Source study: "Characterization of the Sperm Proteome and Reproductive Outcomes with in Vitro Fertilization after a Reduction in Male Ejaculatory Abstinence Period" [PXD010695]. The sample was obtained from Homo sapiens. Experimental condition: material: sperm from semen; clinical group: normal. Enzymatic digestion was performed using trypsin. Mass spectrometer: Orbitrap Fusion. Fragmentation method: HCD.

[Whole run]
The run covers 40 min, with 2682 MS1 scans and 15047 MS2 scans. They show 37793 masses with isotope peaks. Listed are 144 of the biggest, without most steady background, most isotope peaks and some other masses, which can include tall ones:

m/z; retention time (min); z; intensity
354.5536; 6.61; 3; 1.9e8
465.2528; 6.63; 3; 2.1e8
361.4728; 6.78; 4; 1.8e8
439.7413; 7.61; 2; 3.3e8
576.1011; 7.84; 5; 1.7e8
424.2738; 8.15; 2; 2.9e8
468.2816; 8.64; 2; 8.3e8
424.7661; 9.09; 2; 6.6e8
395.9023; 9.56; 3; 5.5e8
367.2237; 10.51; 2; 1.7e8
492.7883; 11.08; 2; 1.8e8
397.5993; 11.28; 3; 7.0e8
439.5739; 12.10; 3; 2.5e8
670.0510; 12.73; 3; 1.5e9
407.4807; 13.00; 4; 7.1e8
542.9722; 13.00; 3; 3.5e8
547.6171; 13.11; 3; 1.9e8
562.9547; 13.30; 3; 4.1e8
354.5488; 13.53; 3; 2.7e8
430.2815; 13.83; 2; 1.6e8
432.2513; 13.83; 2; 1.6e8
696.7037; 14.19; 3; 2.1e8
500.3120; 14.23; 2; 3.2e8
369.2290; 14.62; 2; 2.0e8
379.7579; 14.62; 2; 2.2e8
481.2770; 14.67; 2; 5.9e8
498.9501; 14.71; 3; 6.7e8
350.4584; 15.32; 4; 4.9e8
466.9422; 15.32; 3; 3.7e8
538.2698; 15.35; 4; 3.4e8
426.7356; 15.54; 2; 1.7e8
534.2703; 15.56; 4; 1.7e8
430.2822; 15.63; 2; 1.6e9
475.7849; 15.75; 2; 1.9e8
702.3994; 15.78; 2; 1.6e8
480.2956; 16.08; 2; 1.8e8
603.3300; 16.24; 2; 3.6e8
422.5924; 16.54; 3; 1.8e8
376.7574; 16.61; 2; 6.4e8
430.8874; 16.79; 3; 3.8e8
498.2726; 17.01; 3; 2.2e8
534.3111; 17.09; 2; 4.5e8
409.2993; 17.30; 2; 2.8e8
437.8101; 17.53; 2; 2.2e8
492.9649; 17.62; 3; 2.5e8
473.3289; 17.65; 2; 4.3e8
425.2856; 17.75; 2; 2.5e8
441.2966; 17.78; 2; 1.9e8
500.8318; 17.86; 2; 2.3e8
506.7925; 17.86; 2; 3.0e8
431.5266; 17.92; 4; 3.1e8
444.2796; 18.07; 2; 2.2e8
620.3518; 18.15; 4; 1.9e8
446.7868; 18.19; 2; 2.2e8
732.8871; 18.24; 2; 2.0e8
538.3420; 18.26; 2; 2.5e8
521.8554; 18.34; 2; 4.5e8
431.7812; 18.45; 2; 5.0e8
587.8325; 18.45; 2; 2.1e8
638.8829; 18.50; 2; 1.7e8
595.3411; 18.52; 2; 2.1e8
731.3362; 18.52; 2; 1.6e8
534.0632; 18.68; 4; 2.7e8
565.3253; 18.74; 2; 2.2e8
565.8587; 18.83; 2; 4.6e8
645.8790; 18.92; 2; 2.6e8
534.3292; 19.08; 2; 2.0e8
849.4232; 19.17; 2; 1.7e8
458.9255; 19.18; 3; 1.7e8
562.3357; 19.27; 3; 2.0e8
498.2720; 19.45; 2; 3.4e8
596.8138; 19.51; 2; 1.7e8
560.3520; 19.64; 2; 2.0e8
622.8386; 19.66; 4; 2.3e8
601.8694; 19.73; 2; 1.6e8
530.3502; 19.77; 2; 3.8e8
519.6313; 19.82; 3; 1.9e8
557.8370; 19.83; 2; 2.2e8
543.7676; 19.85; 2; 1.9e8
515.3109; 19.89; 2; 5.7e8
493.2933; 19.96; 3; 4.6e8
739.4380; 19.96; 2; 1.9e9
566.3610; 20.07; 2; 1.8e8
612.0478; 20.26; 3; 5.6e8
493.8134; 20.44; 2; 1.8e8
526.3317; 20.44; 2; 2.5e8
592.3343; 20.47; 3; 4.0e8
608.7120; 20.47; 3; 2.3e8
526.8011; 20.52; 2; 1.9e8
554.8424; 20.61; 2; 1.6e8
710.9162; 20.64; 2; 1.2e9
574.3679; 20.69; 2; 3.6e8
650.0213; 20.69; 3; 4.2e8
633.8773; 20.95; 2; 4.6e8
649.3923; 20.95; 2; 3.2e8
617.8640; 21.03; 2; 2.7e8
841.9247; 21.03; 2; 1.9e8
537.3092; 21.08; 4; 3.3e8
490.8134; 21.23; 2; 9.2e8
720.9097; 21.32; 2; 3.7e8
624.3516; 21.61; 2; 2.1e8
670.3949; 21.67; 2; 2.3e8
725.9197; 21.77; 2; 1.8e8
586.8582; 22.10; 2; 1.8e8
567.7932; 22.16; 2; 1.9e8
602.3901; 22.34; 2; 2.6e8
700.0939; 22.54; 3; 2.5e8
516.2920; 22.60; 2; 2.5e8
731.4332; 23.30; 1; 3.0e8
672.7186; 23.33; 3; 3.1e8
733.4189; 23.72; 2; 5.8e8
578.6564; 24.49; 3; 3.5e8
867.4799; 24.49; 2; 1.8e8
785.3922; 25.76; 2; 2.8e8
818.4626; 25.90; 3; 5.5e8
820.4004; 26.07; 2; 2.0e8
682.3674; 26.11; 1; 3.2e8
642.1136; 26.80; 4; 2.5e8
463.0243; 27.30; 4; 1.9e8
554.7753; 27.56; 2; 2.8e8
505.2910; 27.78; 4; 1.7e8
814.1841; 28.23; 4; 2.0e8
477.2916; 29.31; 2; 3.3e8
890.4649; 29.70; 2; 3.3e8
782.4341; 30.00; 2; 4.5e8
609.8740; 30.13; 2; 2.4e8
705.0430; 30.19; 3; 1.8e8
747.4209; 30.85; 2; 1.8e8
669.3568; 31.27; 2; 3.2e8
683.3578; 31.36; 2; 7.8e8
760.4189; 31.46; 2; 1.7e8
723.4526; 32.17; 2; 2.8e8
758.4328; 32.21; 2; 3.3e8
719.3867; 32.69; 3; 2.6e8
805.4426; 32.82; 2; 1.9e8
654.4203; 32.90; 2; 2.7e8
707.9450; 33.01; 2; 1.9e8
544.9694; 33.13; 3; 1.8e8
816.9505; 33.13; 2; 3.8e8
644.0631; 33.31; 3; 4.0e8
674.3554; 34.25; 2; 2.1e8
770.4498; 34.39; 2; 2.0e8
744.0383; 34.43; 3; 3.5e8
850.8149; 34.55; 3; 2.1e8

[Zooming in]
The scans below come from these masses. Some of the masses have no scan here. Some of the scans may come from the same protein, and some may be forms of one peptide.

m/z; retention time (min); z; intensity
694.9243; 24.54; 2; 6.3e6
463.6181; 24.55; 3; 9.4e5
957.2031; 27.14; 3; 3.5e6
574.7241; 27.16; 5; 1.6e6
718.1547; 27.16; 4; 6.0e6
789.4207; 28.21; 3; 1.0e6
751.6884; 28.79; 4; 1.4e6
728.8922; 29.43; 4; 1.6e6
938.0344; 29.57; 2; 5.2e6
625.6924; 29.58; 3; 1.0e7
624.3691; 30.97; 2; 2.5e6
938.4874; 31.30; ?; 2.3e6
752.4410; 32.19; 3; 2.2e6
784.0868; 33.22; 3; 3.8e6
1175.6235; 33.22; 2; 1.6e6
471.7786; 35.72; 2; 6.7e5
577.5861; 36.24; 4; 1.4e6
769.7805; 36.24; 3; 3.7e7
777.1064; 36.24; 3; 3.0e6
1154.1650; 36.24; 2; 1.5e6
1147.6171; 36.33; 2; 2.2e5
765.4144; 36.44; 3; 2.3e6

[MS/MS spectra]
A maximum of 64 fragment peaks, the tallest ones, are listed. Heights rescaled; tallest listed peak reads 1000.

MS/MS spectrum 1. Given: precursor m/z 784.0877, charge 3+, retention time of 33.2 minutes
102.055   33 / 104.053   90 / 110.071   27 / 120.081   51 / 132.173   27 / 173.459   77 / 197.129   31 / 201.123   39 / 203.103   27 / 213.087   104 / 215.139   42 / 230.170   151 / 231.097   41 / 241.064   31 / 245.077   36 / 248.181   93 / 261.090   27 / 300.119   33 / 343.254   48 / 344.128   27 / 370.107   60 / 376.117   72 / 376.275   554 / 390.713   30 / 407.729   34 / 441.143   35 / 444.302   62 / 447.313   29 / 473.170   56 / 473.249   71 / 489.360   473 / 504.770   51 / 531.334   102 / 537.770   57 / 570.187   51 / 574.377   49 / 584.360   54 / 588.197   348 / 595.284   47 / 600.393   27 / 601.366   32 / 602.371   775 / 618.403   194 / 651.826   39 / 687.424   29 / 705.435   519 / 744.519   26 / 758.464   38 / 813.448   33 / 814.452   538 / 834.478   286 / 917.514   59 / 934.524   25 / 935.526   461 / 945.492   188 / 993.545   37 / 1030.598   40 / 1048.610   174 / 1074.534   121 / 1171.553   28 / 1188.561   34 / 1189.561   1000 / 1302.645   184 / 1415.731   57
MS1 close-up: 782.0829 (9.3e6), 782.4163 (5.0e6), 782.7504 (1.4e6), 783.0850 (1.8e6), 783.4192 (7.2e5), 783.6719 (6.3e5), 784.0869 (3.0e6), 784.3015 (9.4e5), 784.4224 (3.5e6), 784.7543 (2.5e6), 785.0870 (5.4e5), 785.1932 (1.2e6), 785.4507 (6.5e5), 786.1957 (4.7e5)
Best hit: [TMT6plex]-ITSAPDMEDILTESEIK[TMT6plex] - 0.99
Protein: Translin-associated protein X (TSNAX, Q99598)
Assigned peaks: 376.275 = y1 | 489.360 = y2 | 618.403 = y3 | 705.435 = y4 | 834.478 = y5 | 935.526 = y6 | 1048.610 = y7 | 343.254 = b1 | 444.302 = b2 | 531.334 = b3 | 602.371 = b4 | 814.452 = b6 | 945.492 = b7 | 1074.534 = b8 | 1189.561 = b9 | 1302.645 = b10 | 1415.731 = b11 | 600.393 = y3-H2O | 687.424 = y4-H2O | 917.514 = y6-H2O | 1030.598 = y7-H2O | 584.360 = b4-H2O | 1171.553 = b9-H2O | 574.377 = a4 | 197.129 = internal LT-H2O | 203.103 = internal TE-CO | 213.087 = internal PD | 215.139 = internal LT | 231.097 = internal TE | 245.077 = internal ED | 261.090 = internal ME | 344.128 = internal PDM | 376.117 = internal DME | 473.170 = internal PDME | 588.197 = internal PDMED | 102.055 = immonium E | 104.053 = immonium M | 230.170 = cleaved tag

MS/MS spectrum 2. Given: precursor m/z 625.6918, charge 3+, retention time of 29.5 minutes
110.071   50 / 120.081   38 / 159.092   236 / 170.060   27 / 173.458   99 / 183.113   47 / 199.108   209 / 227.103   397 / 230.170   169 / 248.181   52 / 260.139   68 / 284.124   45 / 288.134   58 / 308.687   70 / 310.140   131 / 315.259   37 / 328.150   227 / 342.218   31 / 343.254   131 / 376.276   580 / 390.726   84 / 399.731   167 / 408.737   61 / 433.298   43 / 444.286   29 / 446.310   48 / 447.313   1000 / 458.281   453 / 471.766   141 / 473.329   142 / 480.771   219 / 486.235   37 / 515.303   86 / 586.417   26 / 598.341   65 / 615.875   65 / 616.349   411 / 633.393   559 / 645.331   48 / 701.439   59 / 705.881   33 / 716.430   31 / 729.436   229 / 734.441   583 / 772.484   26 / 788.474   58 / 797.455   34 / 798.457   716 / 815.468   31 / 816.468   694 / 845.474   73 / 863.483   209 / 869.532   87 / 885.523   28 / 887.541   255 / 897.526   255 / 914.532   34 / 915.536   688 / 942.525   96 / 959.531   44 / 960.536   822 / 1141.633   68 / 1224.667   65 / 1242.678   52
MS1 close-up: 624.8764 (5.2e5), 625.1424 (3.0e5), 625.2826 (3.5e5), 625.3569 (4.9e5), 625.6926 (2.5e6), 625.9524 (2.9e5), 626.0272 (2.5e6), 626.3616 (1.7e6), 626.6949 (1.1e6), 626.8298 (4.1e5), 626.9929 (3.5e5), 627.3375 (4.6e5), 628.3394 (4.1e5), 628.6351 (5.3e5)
Best hit: [TMT6plex]-IDGTISVPETWAK[TMT6plex] - 0.99
Protein: Tektin-5 (TEKT5, Q96M29)
Assigned peaks: 376.276 = y1 | 447.313 = y2 | 633.393 = y3 | 734.441 = y4 | 863.483 = y5 | 960.536 = y6 | 480.771 = y6^2 | 343.254 = b1 | 458.281 = b2 | 515.303 = b3 | 616.349 = b4 | 729.436 = b5 | 816.468 = b6 | 915.536 = b7 | 1141.633 = b9 | 1242.678 = b10 | 308.687 = y3-NH3^2 | 716.430 = y4-H2O | 845.474 = y5-H2O | 942.525 = y6-H2O | 471.766 = y6-H2O^2 | 598.341 = b4-H2O | 798.457 = b6-H2O | 897.526 = b7-H2O | 1224.667 = b10-H2O | 315.259 = a1 | 701.439 = a5 | 788.474 = a6 | 887.541 = a7 | 199.108 = internal PE-CO | 227.103 = internal PE | 260.139 = internal TW-CO | 288.134 = internal TW | 310.140 = internal PET-H2O | 328.150 = internal PET | 159.092 = immonium W | 230.170 = cleaved tag

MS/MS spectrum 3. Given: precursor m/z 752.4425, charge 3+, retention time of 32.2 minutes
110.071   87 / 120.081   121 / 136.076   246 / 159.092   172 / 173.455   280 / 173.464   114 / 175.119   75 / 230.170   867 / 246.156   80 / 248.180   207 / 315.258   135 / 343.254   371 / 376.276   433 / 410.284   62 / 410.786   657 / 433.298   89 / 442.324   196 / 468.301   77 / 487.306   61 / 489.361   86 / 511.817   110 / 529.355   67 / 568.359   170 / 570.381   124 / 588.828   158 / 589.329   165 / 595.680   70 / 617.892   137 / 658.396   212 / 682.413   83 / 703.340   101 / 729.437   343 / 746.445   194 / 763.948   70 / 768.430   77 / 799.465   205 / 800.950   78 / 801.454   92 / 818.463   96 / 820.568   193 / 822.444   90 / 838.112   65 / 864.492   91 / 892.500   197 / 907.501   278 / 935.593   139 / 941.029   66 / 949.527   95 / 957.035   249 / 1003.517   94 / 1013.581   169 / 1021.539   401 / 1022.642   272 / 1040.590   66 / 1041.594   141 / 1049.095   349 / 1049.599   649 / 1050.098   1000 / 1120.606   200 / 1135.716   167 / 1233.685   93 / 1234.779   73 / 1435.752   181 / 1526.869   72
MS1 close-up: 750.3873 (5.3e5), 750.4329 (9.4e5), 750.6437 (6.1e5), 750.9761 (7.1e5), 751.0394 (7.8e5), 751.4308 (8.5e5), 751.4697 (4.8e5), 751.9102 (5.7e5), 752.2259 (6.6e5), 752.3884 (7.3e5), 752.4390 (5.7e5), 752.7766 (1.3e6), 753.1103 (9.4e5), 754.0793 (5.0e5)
Best hit: [TMT6plex]-LVSEAYEVLSDSK[TMT6plex]K[TMT6plex] - 0.99
Protein: DnaJ homolog subfamily B member 8 (DNAJB8, Q8NHS0)
Assigned peaks: 376.276 = y1 | 820.568 = y3 | 410.786 = y3^2 | 935.593 = y4 | 468.301 = y4^2 | 511.817 = y5^2 | 1135.716 = y6 | 568.359 = y6^2 | 1234.779 = y7 | 617.892 = y7^2 | 682.413 = y8^2 | 1526.869 = y9 | 763.948 = y9^2 | 799.465 = y10^2 | 907.501 = y12^2 | 957.035 = y13^2 | 343.254 = b1 | 442.324 = b2 | 529.355 = b3 | 658.396 = b4 | 729.437 = b5 | 892.500 = b6 | 1021.539 = b7 | 1120.606 = b8 | 1233.685 = b9 | 1435.752 = b11 | 315.258 = a1 | 746.445 = parent-H2O^3 | 136.076 = immonium Y | 230.170 = cleaved tag

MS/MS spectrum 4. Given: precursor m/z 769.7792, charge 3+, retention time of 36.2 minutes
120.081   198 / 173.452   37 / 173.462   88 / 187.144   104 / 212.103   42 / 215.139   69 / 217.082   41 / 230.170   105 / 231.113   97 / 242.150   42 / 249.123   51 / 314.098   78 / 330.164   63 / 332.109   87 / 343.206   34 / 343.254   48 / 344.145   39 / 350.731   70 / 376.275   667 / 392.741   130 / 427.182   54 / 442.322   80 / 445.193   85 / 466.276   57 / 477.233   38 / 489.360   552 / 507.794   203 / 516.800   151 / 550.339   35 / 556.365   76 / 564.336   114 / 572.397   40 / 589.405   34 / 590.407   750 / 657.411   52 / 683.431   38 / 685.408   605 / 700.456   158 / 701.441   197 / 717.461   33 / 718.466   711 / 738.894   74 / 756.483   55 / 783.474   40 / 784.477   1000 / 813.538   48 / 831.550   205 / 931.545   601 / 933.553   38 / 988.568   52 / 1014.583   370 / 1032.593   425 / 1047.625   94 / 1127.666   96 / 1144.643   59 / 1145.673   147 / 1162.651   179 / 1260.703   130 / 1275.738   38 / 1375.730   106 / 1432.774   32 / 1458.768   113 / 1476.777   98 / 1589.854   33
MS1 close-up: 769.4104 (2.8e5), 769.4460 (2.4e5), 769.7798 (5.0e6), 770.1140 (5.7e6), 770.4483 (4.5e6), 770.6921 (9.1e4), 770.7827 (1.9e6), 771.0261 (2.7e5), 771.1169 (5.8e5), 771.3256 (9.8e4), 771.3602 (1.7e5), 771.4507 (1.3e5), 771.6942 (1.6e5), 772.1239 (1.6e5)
Best hit: [TMT6plex]-LVNEVFTIDDTLQTLK[TMT6plex] - 0.99
Protein: Tektin-5 (TEKT5, Q96M29)
Assigned peaks: 376.275 = y1 | 489.360 = y2 | 590.407 = y3 | 718.466 = y4 | 831.550 = y5 | 1047.625 = y7 | 1162.651 = y8 | 1275.738 = y9 | 343.254 = b1 | 442.322 = b2 | 556.365 = b3 | 685.408 = b4 | 784.477 = b5 | 931.545 = b6 | 1032.593 = b7 | 1145.673 = b8 | 1260.703 = b9 | 1375.730 = b10 | 1476.777 = b11 | 1589.854 = b12 | 572.397 = y3-H2O | 700.456 = y4-H2O | 701.441 = y4-NH3 | 350.731 = y4-H2O^2 | 813.538 = y5-H2O | 1144.643 = y8-H2O | 1014.583 = b7-H2O | 1127.666 = b8-H2O | 1458.768 = b11-H2O | 657.411 = a4 | 756.483 = a5 | 187.144 = internal TI-CO | 215.139 = internal TI | 217.082 = internal DT | 231.113 = internal FT-H2O | 242.150 = internal LQ | 249.123 = internal FT | 314.098 = internal DDT-H2O | 330.164 = internal TID | 332.109 = internal DDT | 344.145 = internal IDD | 445.193 = internal TIDD | 477.233 = internal EVFT | 120.081 = immonium F | 230.170 = cleaved tag

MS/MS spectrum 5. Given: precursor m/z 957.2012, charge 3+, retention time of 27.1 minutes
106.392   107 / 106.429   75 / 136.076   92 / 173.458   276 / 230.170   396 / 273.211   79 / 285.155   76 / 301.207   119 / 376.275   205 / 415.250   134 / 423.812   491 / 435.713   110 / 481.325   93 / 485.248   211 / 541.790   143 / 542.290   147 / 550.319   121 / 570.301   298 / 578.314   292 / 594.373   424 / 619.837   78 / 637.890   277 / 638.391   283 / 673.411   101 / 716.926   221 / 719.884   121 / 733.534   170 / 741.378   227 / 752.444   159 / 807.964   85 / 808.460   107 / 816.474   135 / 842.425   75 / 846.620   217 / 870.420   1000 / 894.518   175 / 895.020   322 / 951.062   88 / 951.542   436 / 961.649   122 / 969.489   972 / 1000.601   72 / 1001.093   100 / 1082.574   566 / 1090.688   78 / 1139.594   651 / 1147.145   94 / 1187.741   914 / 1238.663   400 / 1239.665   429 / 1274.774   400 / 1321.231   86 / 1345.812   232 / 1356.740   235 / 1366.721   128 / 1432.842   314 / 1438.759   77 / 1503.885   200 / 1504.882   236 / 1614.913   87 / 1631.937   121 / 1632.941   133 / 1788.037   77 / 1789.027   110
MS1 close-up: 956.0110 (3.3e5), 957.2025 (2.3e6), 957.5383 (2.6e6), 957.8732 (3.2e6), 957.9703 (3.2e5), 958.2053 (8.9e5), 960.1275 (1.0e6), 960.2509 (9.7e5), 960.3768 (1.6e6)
Best hit: [TMT6plex]-ANYYEVLGVQASASPEDIK[TMT6plex]K[TMT6plex] - 0.99
Protein: DnaJ homolog subfamily B member 8 (DNAJB8, Q8NHS0)
Assigned peaks: 376.275 = y1 | 733.534 = y2 | 846.620 = y3 | 423.812 = y3^2 | 961.649 = y4 | 481.325 = y4^2 | 1090.688 = y5 | 1187.741 = y6 | 594.373 = y6^2 | 1274.774 = y7 | 637.890 = y7^2 | 1345.812 = y8 | 673.411 = y8^2 | 1432.842 = y9 | 716.926 = y9^2 | 1503.885 = y10 | 752.444 = y10^2 | 1631.937 = y11 | 816.474 = y11^2 | 1788.037 = y13 | 894.518 = y13^2 | 951.062 = y14^2 | 1000.601 = y15^2 | 301.207 = b1 | 415.250 = b2 | 578.314 = b3 | 741.378 = b4 | 870.420 = b5 | 969.489 = b6 | 1082.574 = b7 | 1139.594 = b8 | 1238.663 = b9 | 1366.721 = b10 | 1614.913 = y11-NH3 | 807.964 = y11-NH3^2 | 273.211 = a1 | 550.319 = a3 | 842.425 = a5 | 285.155 = internal GVQ | 136.076 = immonium Y | 230.170 = cleaved tag | 638.391 = y7^2 M+1 | 808.460 = y11-NH3^2 M+1 | 895.020 = y13^2 M+1 | 1239.665 = b9 M+1 | 1504.882 = y10 M+1 | 1632.941 = y11 M+1 | 1789.027 = y13 M+1

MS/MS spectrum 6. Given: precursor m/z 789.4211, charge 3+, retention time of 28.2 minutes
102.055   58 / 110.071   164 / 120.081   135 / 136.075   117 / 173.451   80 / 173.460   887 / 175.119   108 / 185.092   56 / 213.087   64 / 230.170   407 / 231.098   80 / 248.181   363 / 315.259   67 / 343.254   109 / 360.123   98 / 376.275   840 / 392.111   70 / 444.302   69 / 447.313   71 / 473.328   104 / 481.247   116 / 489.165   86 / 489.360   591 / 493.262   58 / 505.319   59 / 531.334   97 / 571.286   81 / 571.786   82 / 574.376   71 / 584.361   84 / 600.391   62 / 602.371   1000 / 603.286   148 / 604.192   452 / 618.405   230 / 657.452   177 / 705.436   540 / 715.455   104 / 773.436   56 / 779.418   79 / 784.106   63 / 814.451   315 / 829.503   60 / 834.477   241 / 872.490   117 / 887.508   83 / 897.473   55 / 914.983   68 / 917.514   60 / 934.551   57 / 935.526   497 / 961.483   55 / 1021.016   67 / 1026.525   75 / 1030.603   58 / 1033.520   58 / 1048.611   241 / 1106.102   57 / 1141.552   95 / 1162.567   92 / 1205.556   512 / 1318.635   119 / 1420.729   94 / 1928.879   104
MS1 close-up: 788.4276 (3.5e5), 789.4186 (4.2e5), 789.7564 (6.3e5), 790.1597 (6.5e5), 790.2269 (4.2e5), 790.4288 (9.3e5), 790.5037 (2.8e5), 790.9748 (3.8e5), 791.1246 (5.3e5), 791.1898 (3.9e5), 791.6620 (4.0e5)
Against scan 1, this peptide measures about 16.00 Da heavier. The peaks in common include scan 1's b6, y1, y2, y3, y4, y5, y6 and y7. Moved by the same mass: scan 1's b7 to 961.483, b9 to 1205.556, b10 to 1318.635.
Best hit: [TMT6plex]-ITSAPDM[Oxidation]EDILTESEIK[TMT6plex] - 0.99
Protein: Translin-associated protein X (TSNAX, Q99598)
Assigned peaks: 376.275 = y1 | 489.360 = y2 | 618.405 = y3 | 705.436 = y4 | 834.477 = y5 | 935.526 = y6 | 1048.611 = y7 | 343.254 = b1 | 444.302 = b2 | 531.334 = b3 | 602.371 = b4 | 814.451 = b6 | 961.483 = b7 | 1205.556 = b9 | 1318.635 = b10 | 600.391 = y3-H2O | 917.514 = y6-H2O | 1030.603 = y7-H2O | 584.361 = b4-H2O | 1026.525 = b8-CH4SO | 1141.552 = b9-CH4SO | 315.259 = a1 | 574.376 = a4 | 185.092 = internal PD-CO | 213.087 = internal PD | 231.098 = internal TE | 360.123 = internal PDM[Oxidation] | 392.111 = internal DM[Oxidation]E | 489.165 = internal PDM[Oxidation]E | 604.192 = internal PDM[Oxidation]ED | 102.055 = immonium E | 230.170 = cleaved tag

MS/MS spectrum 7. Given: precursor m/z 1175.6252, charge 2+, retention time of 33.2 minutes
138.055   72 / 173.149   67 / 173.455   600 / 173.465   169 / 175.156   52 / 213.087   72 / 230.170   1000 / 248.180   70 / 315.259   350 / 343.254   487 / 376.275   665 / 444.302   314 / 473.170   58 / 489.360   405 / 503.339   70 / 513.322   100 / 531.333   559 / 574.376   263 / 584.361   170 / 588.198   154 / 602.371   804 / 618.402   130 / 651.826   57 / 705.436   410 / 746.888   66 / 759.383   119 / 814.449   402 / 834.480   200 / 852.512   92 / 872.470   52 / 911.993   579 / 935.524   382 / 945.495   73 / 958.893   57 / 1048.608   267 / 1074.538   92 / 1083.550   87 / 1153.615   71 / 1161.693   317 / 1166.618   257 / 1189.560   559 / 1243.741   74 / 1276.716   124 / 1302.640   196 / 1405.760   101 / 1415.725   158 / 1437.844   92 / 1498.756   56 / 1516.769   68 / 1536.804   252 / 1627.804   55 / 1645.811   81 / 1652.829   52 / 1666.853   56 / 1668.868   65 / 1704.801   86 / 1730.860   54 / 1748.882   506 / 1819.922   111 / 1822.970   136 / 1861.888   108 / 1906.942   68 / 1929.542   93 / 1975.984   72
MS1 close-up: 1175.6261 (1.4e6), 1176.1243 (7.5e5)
The same neutral mass as scan 1, at another charge and at about the same time. Recurring here: that scan's b11, y1, y2, y3, y4, y5, y6 and y7.
Best hit: [TMT6plex]-ITSAPDMEDILTESEIK[TMT6plex] - 0.99
Protein: Translin-associated protein X (TSNAX, Q99598)
Assigned peaks: 376.275 = y1 | 489.360 = y2 | 618.402 = y3 | 705.436 = y4 | 834.480 = y5 | 935.524 = y6 | 1048.608 = y7 | 1161.693 = y8 | 1276.716 = y9 | 1405.760 = y10 | 1536.804 = y11 | 1748.882 = y13 | 1819.922 = y14 | 1906.942 = y15 | 343.254 = b1 | 444.302 = b2 | 531.333 = b3 | 602.371 = b4 | 814.449 = b6 | 945.495 = b7 | 1074.538 = b8 | 1189.560 = b9 | 1302.640 = b10 | 1415.725 = b11 | 1516.769 = b12 | 1645.811 = b13 | 1861.888 = b15 | 1730.860 = y13-H2O | 513.322 = b3-H2O | 584.361 = b4-H2O | 1498.756 = b12-H2O | 1627.804 = b13-H2O | 315.259 = a1 | 503.339 = a3 | 574.376 = a4 | 1166.618 = parent-H2O^2 | 213.087 = internal PD | 473.170 = internal PDME | 588.198 = internal PDMED | 230.170 = cleaved tag

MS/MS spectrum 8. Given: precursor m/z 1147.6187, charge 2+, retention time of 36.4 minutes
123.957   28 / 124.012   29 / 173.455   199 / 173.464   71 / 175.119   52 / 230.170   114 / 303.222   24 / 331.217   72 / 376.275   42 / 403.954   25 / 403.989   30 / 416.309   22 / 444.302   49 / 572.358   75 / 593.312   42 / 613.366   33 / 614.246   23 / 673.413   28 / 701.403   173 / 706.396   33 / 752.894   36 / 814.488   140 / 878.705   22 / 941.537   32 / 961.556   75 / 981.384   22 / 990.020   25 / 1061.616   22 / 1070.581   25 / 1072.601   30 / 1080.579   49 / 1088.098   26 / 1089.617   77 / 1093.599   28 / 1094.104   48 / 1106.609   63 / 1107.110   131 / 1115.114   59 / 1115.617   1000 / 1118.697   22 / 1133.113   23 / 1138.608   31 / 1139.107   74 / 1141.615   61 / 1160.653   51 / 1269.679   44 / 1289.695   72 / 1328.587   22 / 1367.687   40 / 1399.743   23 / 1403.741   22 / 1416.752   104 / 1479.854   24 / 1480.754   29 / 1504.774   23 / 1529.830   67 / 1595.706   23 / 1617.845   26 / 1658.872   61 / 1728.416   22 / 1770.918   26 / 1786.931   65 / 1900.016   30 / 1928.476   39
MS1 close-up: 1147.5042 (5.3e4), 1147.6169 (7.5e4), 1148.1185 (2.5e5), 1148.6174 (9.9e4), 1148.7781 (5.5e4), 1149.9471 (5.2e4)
Best hit: [TMT6plex]-TLQEIFQAENTIM[Oxidation]LLER - 0.99
Protein: Tektin-5 (TEKT5, Q96M29)
Assigned peaks: 175.119 = y1 | 1480.754 = y12 | 331.217 = b1 | 444.302 = b2 | 572.358 = b3 | 701.403 = b4 | 814.488 = b5 | 961.556 = b6 | 1089.617 = b7 | 1160.653 = b8 | 1289.695 = b9 | 1403.741 = b10 | 1504.774 = b11 | 613.366 = y5-CH4SO | 941.537 = y8-CH4SO | 1070.581 = y9-CH4SO | 1141.615 = y10-CH4SO | 1269.679 = y11-CH4SO | 1416.752 = y12-CH4SO | 1529.830 = y13-CH4SO | 1658.872 = y14-CH4SO | 1786.931 = y15-CH4SO | 1900.016 = y16-CH4SO | 1072.601 = b7-NH3 | 303.222 = a1 | 416.309 = a2 | 673.413 = a4 | 1061.616 = a7 | 1115.617 = parent-CH4SO^2 | 1138.608 = parent-H2O^2 | 1139.107 = parent-NH3^2 | 230.170 = cleaved tag

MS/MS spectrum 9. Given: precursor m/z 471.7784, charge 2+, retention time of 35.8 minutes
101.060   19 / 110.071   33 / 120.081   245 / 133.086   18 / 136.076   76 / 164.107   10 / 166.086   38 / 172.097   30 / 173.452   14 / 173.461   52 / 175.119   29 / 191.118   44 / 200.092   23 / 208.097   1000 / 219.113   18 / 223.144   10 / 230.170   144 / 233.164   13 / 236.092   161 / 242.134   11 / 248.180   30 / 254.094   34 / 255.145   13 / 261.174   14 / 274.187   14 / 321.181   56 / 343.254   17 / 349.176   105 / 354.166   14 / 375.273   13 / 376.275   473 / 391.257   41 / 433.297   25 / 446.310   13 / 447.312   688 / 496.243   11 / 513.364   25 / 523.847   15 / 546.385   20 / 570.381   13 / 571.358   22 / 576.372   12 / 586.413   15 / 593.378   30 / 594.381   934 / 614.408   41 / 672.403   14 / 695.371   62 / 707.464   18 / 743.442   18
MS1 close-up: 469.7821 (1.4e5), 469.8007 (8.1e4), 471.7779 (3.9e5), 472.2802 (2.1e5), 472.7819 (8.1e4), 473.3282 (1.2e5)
Best hit: no confident match

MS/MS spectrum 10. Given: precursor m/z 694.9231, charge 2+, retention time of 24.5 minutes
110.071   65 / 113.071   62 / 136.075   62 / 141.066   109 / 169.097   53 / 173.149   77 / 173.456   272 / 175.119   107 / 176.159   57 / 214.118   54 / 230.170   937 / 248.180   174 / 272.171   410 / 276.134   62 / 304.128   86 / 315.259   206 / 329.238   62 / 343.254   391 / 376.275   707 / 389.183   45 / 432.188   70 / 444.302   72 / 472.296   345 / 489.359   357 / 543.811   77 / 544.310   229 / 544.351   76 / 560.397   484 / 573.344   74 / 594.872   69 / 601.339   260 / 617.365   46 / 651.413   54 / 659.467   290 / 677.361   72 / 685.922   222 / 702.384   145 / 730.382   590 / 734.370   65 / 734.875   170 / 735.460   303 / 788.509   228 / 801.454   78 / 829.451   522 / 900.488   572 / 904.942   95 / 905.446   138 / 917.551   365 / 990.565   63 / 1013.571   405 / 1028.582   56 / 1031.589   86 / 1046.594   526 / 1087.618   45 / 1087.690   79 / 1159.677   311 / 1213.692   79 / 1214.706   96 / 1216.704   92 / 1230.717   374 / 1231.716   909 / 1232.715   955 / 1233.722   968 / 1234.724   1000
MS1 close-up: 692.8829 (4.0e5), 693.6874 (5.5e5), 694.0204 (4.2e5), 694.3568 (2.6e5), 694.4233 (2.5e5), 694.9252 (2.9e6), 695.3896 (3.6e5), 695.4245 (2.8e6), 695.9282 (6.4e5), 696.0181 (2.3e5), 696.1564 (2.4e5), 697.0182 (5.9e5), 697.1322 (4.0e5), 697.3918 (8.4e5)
Best hit: [TMT6plex]-LEEEVALK[TMT6plex] - 0.99
Protein: Serine/threonine-protein phosphatase 2B catalytic subunit gamma isoform (PPP3CC, P48454)
Assigned peaks: 376.275 = y1 | 489.359 = y2 | 560.397 = y3 | 659.467 = y4 | 788.509 = y5 | 917.551 = y6 | 1046.594 = y7 | 343.254 = b1 | 472.296 = b2 | 601.339 = b3 | 730.382 = b4 | 829.451 = b5 | 900.488 = b6 | 1013.571 = b7 | 1028.582 = y7-H2O | 315.259 = a1 | 444.302 = a2 | 573.344 = a3 | 702.384 = a4 | 801.454 = a5 | 685.922 = parent-H2O^2 | 230.170 = cleaved tag

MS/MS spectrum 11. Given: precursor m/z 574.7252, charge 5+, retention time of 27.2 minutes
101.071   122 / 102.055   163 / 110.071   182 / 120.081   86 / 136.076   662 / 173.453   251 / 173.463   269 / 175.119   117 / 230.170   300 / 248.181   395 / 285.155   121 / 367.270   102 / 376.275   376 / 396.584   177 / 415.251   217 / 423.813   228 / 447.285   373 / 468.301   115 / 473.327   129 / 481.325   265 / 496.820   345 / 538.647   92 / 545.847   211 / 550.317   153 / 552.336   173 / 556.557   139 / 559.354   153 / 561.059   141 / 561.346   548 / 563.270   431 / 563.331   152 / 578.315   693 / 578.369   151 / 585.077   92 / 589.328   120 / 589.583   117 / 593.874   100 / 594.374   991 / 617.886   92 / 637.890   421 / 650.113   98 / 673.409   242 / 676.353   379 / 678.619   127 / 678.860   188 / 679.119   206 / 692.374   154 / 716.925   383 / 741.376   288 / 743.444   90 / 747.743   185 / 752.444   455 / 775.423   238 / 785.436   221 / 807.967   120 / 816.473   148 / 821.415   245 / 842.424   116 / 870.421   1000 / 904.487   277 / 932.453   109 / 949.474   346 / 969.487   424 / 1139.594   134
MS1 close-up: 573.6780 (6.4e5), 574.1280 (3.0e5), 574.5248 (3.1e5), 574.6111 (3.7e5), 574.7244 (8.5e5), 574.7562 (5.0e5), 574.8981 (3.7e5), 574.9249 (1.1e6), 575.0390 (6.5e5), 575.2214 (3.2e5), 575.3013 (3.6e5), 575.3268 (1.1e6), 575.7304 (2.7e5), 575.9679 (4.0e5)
The same neutral mass as scan 5, in a different charge state and at about the same time. Shared peaks include scan 5's y3^2, y4^2, y6^2, y7^2, y8^2, y9^2, y10^2 and y11^2.
Best hit: [TMT6plex]-ANYYEVLGVQASASPEDIK[TMT6plex]K[TMT6plex] - 0.99
Protein: DnaJ homolog subfamily B member 8 (DNAJB8, Q8NHS0)
Assigned peaks: 376.275 = y1 | 367.270 = y2^2 | 423.813 = y3^2 | 481.325 = y4^2 | 545.847 = y5^2 | 594.374 = y6^2 | 396.584 = y6^3 | 637.890 = y7^2 | 673.409 = y8^2 | 716.925 = y9^2 | 752.444 = y10^2 | 816.473 = y11^2 | 415.251 = b2 | 578.315 = b3 | 741.376 = b4 | 870.421 = b5 | 969.487 = b6 | 1139.594 = b8 | 743.444 = y10-H2O^2 | 807.967 = y11-NH3^2 | 550.317 = a3 | 842.424 = a5 | 285.155 = internal GVQ | 101.071 = immonium Q | 102.055 = immonium E | 136.076 = immonium Y | 230.170 = cleaved tag
Probable co-eluting peptide: [TMT6plex]-AM[Oxidation]DLVQEEFLQR [z=3] - 175.119 = y1 | 563.270 = b3 | 563.331 = y4 | 676.353 = b4 | 692.374 = y5 | 775.423 = b5 | 821.415 = y6 | 949.474 = y7

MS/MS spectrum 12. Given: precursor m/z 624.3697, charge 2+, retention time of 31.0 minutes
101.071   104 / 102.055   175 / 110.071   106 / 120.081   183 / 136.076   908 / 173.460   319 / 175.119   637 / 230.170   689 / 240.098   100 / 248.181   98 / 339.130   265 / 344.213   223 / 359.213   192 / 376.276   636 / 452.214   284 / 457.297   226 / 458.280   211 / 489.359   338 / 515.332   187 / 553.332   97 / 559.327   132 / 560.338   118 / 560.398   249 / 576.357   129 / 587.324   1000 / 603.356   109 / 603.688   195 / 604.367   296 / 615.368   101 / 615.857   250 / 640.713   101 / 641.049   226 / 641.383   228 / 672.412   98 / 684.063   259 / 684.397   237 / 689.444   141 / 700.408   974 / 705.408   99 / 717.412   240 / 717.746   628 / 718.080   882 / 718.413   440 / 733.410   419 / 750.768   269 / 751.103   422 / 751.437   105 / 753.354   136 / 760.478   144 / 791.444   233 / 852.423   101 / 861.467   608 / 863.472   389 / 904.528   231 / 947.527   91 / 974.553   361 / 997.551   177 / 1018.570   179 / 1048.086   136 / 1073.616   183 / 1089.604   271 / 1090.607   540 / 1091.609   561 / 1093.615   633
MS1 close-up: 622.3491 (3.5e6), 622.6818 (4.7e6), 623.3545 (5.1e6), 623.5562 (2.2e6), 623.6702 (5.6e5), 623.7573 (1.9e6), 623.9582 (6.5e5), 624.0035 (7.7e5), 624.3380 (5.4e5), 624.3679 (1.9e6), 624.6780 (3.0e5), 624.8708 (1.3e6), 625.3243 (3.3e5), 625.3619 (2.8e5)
Best hit: [TMT6plex]-NLFEQLVR - 0.99
Protein: Rac GTPase-activating protein 1 (RACGAP1, Q9H0H5)
Assigned peaks: 175.119 = y1 | 515.332 = y4 | 791.444 = y6 | 904.528 = y7 | 344.213 = b1 | 457.297 = b2 | 604.367 = b3 | 733.410 = b4 | 861.467 = b5 | 974.553 = b6 | 1073.616 = b7 | 615.368 = parent-H2O^2 | 615.857 = parent-NH3^2 | 101.071 = immonium Q | 102.055 = immonium E | 120.081 = immonium F | 230.170 = cleaved tag

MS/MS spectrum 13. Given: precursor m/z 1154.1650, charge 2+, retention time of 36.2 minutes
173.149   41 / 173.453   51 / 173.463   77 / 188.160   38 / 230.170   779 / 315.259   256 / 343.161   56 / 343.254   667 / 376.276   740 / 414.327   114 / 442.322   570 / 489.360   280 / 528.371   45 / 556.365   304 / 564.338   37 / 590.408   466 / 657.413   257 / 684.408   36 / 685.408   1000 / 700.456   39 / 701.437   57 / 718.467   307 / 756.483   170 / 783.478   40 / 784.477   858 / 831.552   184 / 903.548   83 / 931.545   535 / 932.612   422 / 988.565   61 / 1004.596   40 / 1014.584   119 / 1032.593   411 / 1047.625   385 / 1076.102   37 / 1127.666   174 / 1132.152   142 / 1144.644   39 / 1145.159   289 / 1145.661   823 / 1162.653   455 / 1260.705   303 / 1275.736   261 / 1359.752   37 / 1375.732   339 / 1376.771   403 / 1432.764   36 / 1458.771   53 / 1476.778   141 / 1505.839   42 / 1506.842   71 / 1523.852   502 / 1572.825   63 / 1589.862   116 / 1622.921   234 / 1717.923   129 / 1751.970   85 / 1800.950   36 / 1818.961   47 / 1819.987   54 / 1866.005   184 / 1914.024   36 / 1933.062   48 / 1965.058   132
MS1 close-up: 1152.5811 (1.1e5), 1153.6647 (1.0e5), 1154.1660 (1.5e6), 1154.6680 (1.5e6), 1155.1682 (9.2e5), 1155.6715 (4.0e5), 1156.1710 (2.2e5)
Same neutral mass as scan 4, at another charge and at about the same time. Shared peaks include that scan's y1, y2, y3, y4, y5, y7, y8 and y9.
Best hit: [TMT6plex]-LVNEVFTIDDTLQTLK[TMT6plex] - 0.99
Protein: Tektin-5 (TEKT5, Q96M29)
Assigned peaks: 376.276 = y1 | 489.360 = y2 | 590.408 = y3 | 718.467 = y4 | 831.552 = y5 | 1047.625 = y7 | 1162.653 = y8 | 1275.736 = y9 | 1523.852 = y11 | 1622.921 = y12 | 1751.970 = y13 | 1866.005 = y14 | 1965.058 = y15 | 343.254 = b1 | 442.322 = b2 | 556.365 = b3 | 685.408 = b4 | 784.477 = b5 | 931.545 = b6 | 1032.593 = b7 | 1260.705 = b9 | 1375.732 = b10 | 1476.778 = b11 | 1589.862 = b12 | 1717.923 = b13 | 1818.961 = b14 | 700.456 = y4-H2O | 701.437 = y4-NH3 | 1144.644 = y8-H2O | 1359.752 = y10-NH3 | 1505.839 = y11-H2O | 1014.584 = b7-H2O | 1127.666 = b8-H2O | 1458.771 = b11-H2O | 1572.825 = b12-NH3 | 1800.950 = b14-H2O | 315.259 = a1 | 414.327 = a2 | 528.371 = a3 | 657.413 = a4 | 756.483 = a5 | 903.548 = a6 | 1004.596 = a7 | 1145.159 = parent-H2O^2 | 343.161 = internal VNE | 230.170 = cleaved tag | 1506.842 = y11-H2O M+1

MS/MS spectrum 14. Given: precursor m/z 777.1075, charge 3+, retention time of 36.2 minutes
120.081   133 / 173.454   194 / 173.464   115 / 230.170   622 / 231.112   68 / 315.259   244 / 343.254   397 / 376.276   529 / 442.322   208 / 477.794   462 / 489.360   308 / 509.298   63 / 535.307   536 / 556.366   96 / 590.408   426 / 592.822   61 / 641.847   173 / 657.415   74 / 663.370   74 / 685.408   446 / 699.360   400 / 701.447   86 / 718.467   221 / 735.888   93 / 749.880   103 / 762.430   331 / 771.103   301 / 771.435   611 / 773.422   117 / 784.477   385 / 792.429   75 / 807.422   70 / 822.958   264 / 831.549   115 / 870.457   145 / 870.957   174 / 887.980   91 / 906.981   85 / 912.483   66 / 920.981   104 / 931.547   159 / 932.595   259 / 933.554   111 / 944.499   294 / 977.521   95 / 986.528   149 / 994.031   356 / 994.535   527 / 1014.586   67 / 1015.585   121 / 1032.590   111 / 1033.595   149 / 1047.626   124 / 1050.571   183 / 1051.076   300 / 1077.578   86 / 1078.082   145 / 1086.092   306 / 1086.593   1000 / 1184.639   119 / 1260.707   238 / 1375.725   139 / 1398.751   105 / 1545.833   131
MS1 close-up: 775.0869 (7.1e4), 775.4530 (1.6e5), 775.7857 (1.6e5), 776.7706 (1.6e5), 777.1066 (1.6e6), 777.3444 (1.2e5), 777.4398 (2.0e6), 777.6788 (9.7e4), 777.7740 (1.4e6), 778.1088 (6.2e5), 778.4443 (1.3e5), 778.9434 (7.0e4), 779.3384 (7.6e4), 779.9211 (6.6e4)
Relative to scan 4, this peptide measures about 21.98 Da heavier. Shared peaks include that scan's b6, b7, b9, y1, y2, y3, y4 and y5. Shifted by that mass: that scan's y8 to 1184.639.
Best hit: [TMT6plex]-LVNEVFTIDDTLQTLK[TMT6plex] + a sodium ion in place of a proton (+21.982 Da) (site open) - 0.90
Protein: Tektin-5 (TEKT5, Q96M29)
Assigned peaks: 376.276 = y1 | 489.360 = y2 | 590.408 = y3 | 718.467 = y4 | 831.549 = y5 | 932.595 = y6 | 535.307 = y7^2 | 1184.639 = y8 | 592.822 = y8^2 | 1545.833 = y11 | 773.422 = y11^2 | 822.958 = y12^2 | 944.499 = y14^2 | 994.031 = y15^2 | 343.254 = b1 | 442.322 = b2 | 556.366 = b3 | 685.408 = b4 | 784.477 = b5 | 931.547 = b6 | 1032.590 = b7 | 1260.707 = b9 | 1014.586 = b7-H2O | 315.259 = a1 | 657.415 = a4 | 771.103 = parent-H2O^3 | 771.435 = parent-NH3^3 | 120.081 = immonium F | 230.170 = cleaved tag | 994.535 = y15^2 M+1

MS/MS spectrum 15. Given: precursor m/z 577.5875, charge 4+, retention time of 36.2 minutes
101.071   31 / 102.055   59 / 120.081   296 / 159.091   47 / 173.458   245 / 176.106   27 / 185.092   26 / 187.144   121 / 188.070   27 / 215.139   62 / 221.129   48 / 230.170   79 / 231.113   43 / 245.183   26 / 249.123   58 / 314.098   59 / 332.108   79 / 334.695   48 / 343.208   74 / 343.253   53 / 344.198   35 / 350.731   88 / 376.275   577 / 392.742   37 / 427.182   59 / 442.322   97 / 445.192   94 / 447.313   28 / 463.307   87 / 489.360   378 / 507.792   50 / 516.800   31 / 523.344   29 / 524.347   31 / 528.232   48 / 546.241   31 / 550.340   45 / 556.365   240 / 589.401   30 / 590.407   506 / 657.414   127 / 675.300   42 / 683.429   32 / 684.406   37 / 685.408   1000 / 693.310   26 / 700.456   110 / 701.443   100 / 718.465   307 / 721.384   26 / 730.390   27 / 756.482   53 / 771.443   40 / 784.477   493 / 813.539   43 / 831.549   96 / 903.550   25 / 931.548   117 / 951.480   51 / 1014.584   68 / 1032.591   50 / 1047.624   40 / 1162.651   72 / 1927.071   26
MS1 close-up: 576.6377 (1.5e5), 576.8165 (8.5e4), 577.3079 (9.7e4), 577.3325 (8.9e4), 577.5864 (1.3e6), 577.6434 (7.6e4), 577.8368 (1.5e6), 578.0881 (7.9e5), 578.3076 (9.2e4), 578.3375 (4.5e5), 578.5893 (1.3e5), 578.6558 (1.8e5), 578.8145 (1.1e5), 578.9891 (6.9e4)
Same neutral mass as scan 4, in a different charge state and at about the same time. Recurring here: scan 4's b7, y1, y2, y3, y4, y5, y7 and y8.
Best hit: [TMT6plex]-LVNEVFTIDDTLQTLK[TMT6plex] - 0.99
Protein: Tektin-5 (TEKT5, Q96M29)
Assigned peaks: 376.275 = y1 | 489.360 = y2 | 245.183 = y2^2 | 590.407 = y3 | 718.465 = y4 | 831.549 = y5 | 1047.624 = y7 | 1162.651 = y8 | 343.253 = b1 | 442.322 = b2 | 556.365 = b3 | 685.408 = b4 | 784.477 = b5 | 931.548 = b6 | 1032.591 = b7 | 700.456 = y4-H2O | 701.443 = y4-NH3 | 350.731 = y4-H2O^2 | 813.539 = y5-H2O | 1014.584 = b7-H2O | 657.414 = a4 | 756.482 = a5 | 903.550 = a6 | 187.144 = internal TI-CO | 215.139 = internal TI | 221.129 = internal FT-CO | 231.113 = internal FT-H2O | 249.123 = internal FT | 314.098 = internal DDT-H2O | 332.108 = internal DDT | 445.192 = internal TIDD | 101.071 = immonium Q | 102.055 = immonium E | 120.081 = immonium F | 230.170 = cleaved tag

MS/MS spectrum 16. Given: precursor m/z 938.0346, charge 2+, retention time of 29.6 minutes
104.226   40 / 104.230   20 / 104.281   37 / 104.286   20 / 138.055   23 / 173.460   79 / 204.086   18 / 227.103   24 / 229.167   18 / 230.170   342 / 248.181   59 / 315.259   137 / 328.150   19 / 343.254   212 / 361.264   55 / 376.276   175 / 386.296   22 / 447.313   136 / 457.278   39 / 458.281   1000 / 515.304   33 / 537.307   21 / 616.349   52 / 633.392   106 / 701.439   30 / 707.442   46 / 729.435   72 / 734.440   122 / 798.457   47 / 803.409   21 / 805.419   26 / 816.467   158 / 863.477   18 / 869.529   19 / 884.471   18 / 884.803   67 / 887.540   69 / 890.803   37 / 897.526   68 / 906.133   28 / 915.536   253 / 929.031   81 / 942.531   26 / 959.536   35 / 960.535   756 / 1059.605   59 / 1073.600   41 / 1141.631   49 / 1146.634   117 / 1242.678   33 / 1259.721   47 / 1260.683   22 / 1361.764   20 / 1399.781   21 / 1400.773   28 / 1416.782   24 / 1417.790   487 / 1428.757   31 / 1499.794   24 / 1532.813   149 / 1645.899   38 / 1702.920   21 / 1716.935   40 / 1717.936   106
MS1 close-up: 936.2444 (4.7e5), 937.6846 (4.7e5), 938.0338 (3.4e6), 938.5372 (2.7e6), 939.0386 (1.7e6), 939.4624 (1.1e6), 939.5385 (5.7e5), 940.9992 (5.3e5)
Same neutral mass as scan 2, at another charge and at about the same time. The peaks in common include scan 2's b9, b10, y1, y2, y3, y4, y5 and y6.
Best hit: [TMT6plex]-IDGTISVPETWAK[TMT6plex] - 0.99
Protein: Tektin-5 (TEKT5, Q96M29)
Assigned peaks: 376.276 = y1 | 447.313 = y2 | 633.392 = y3 | 734.440 = y4 | 863.477 = y5 | 960.535 = y6 | 1059.605 = y7 | 1146.634 = y8 | 1259.721 = y9 | 1417.790 = y11 | 1532.813 = y12 | 343.254 = b1 | 458.281 = b2 | 515.304 = b3 | 616.349 = b4 | 729.435 = b5 | 816.467 = b6 | 915.536 = b7 | 1141.631 = b9 | 1242.678 = b10 | 1428.757 = b11 | 1499.794 = b12 | 942.531 = y6-H2O | 1399.781 = y11-H2O | 1400.773 = y11-NH3 | 798.457 = b6-H2O | 897.526 = b7-H2O | 315.259 = a1 | 701.439 = a5 | 887.540 = a7 | 929.031 = parent-H2O^2 | 227.103 = internal PE | 328.150 = internal PET | 230.170 = cleaved tag

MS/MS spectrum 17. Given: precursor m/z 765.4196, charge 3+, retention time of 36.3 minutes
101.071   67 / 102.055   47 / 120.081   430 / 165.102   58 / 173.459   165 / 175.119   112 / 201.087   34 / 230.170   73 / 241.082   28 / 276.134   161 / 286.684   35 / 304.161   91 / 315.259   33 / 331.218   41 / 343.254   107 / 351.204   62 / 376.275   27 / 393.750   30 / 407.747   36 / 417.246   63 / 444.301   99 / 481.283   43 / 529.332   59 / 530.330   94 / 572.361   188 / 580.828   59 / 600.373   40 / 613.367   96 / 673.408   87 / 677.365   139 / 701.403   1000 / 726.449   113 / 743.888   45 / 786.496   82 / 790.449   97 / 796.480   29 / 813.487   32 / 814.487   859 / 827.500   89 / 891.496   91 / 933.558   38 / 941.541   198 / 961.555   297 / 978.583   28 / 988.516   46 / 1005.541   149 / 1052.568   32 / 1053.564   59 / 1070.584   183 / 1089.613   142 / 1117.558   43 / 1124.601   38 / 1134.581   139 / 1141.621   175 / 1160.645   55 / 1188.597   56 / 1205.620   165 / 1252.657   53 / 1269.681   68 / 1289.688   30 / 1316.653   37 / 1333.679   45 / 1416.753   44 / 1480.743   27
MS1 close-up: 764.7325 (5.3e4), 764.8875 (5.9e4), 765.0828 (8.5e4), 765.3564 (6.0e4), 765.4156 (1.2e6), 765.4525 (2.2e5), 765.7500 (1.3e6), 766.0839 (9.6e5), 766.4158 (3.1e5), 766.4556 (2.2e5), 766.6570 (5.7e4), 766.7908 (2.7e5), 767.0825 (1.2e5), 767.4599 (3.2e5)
Same neutral mass as scan 8, in a different charge state and at about the same time. Shared peaks include scan 8's b4, b5, b6, b7, b8, b9, y1 and y12.
Best hit: [TMT6plex]-TLQEIFQAENTIM[Oxidation]LLER - 0.90
Protein: Tektin-5 (TEKT5, Q96M29)
Assigned peaks: 175.119 = y1 | 304.161 = y2 | 417.246 = y3 | 530.330 = y4 | 677.365 = y5 | 790.449 = y6 | 891.496 = y7 | 1005.541 = y8 | 1134.581 = y9 | 1205.620 = y10 | 1333.679 = y11 | 1480.743 = y12 | 331.218 = b1 | 444.301 = b2 | 572.361 = b3 | 701.403 = b4 | 814.487 = b5 | 961.555 = b6 | 1089.613 = b7 | 1160.645 = b8 | 1289.688 = b9 | 613.367 = y5-CH4SO | 726.449 = y6-CH4SO | 827.500 = y7-CH4SO | 941.541 = y8-CH4SO | 988.516 = y8-NH3 | 1070.584 = y9-CH4SO | 1117.558 = y9-NH3 | 1141.621 = y10-CH4SO | 1188.597 = y10-NH3 | 1269.681 = y11-CH4SO | 1316.653 = y11-NH3 | 1416.753 = y12-CH4SO | 796.480 = b5-H2O | 673.408 = a4 | 786.496 = a5 | 933.558 = a6 | 201.087 = internal AE | 276.134 = internal FQ | 101.071 = immonium Q | 102.055 = immonium E | 120.081 = immonium F | 230.170 = cleaved tag

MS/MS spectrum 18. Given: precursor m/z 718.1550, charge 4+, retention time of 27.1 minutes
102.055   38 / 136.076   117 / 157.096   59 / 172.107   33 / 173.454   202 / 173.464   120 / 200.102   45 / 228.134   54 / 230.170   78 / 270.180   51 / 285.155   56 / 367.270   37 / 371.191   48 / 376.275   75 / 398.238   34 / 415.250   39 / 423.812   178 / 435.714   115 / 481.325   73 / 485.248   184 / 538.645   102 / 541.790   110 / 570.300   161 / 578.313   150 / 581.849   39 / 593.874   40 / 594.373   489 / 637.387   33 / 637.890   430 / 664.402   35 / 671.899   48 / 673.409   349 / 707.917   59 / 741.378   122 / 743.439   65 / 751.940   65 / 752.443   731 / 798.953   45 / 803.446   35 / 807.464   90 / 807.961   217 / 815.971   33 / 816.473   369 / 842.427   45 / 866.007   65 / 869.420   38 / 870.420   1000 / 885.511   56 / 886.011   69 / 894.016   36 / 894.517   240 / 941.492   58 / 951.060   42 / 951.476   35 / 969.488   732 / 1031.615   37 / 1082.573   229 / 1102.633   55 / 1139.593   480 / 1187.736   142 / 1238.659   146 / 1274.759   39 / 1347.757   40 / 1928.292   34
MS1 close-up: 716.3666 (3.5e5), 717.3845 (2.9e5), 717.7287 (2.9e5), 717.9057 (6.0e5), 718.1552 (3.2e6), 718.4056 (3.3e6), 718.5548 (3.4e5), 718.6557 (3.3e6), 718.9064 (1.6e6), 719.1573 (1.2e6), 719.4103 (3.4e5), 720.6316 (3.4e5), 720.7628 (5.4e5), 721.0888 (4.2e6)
Same neutral mass as scan 11, in a different charge state and at about the same time. The peaks in common include scan 11's y2^2, y3^2, y4^2, y6^2, y7^2, y8^2, y10^2 and y11^2.
Best hit: [TMT6plex]-ANYYEVLGVQASASPEDIK[TMT6plex]K[TMT6plex] - 0.99
Protein: DnaJ homolog subfamily B member 8 (DNAJB8, Q8NHS0)
Assigned peaks: 376.275 = y1 | 367.270 = y2^2 | 423.812 = y3^2 | 481.325 = y4^2 | 1187.736 = y6 | 594.373 = y6^2 | 637.890 = y7^2 | 673.409 = y8^2 | 752.443 = y10^2 | 816.473 = y11^2 | 866.007 = y12^2 | 894.517 = y13^2 | 951.060 = y14^2 | 415.250 = b2 | 578.313 = b3 | 741.378 = b4 | 870.420 = b5 | 969.488 = b6 | 1082.573 = b7 | 1139.593 = b8 | 1238.659 = b9 | 664.402 = y8-H2O^2 | 707.917 = y9-H2O^2 | 743.439 = y10-H2O^2 | 807.464 = y11-H2O^2 | 807.961 = y11-NH3^2 | 885.511 = y13-H2O^2 | 886.011 = y13-NH3^2 | 951.476 = b6-H2O | 842.427 = a5 | 941.492 = a6 | 157.096 = internal GV | 172.107 = internal QA-CO | 200.102 = internal QA | 228.134 = internal VQ | 270.180 = internal VLG | 285.155 = internal GVQ | 398.238 = internal LGVQ | 102.055 = immonium E | 136.076 = immonium Y | 230.170 = cleaved tag

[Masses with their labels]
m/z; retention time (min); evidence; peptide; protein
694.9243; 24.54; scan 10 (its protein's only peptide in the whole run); [TMT6plex]-LEEEVALK[TMT6plex]; PPP3CC (rests on one peptide)
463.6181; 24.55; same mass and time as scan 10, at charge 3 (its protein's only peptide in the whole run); [TMT6plex]-LEEEVALK[TMT6plex]; PPP3CC (rests on one peptide)
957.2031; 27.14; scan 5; [TMT6plex]-ANYYEVLGVQASASPEDIK[TMT6plex]K[TMT6plex]; DNAJB8
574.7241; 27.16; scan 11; [TMT6plex]-ANYYEVLGVQASASPEDIK[TMT6plex]K[TMT6plex]; DNAJB8
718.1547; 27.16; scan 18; [TMT6plex]-ANYYEVLGVQASASPEDIK[TMT6plex]K[TMT6plex]; DNAJB8
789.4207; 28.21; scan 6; [TMT6plex]-ITSAPDM[Oxidation]EDILTESEIK[TMT6plex]; TSNAX
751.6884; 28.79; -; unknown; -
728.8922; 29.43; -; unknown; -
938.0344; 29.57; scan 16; [TMT6plex]-IDGTISVPETWAK[TMT6plex]; TEKT5
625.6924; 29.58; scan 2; [TMT6plex]-IDGTISVPETWAK[TMT6plex]; TEKT5
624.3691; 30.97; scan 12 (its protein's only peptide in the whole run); [TMT6plex]-NLFEQLVR; RACGAP1 (rests on one peptide)
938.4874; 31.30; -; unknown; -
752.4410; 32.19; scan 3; [TMT6plex]-LVSEAYEVLSDSK[TMT6plex]K[TMT6plex]; DNAJB8
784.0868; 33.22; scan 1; [TMT6plex]-ITSAPDMEDILTESEIK[TMT6plex]; TSNAX
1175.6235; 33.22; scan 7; [TMT6plex]-ITSAPDMEDILTESEIK[TMT6plex]; TSNAX
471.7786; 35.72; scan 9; unknown; -
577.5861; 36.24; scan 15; [TMT6plex]-LVNEVFTIDDTLQTLK[TMT6plex]; TEKT5
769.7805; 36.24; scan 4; [TMT6plex]-LVNEVFTIDDTLQTLK[TMT6plex]; TEKT5
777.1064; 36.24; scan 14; [TMT6plex]-LVNEVFTIDDTLQTLK[TMT6plex], carrying a sodium ion in place of a proton (+21.982 Da) at an undetermined site; TEKT5
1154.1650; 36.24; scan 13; [TMT6plex]-LVNEVFTIDDTLQTLK[TMT6plex]; TEKT5
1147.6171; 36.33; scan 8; [TMT6plex]-TLQEIFQAENTIM[Oxidation]LLER; TEKT5
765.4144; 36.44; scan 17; [TMT6plex]-TLQEIFQAENTIM[Oxidation]LLER; TEKT5

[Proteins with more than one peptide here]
- Scans 2, 4, 8, 13, 14, 15, 16 and 17: 3 peptides of Tektin-5 (TEKT5, Q96M29). These scans cover residues 285-297, 363-379 and 415-430 of its 485 residues.
- Scans 3, 5, 11 and 18: 2 peptides of DnaJ homolog subfamily B member 8 (DNAJB8, Q8NHS0). These scans cover residues 2-21 and 48-61 of its 232 residues.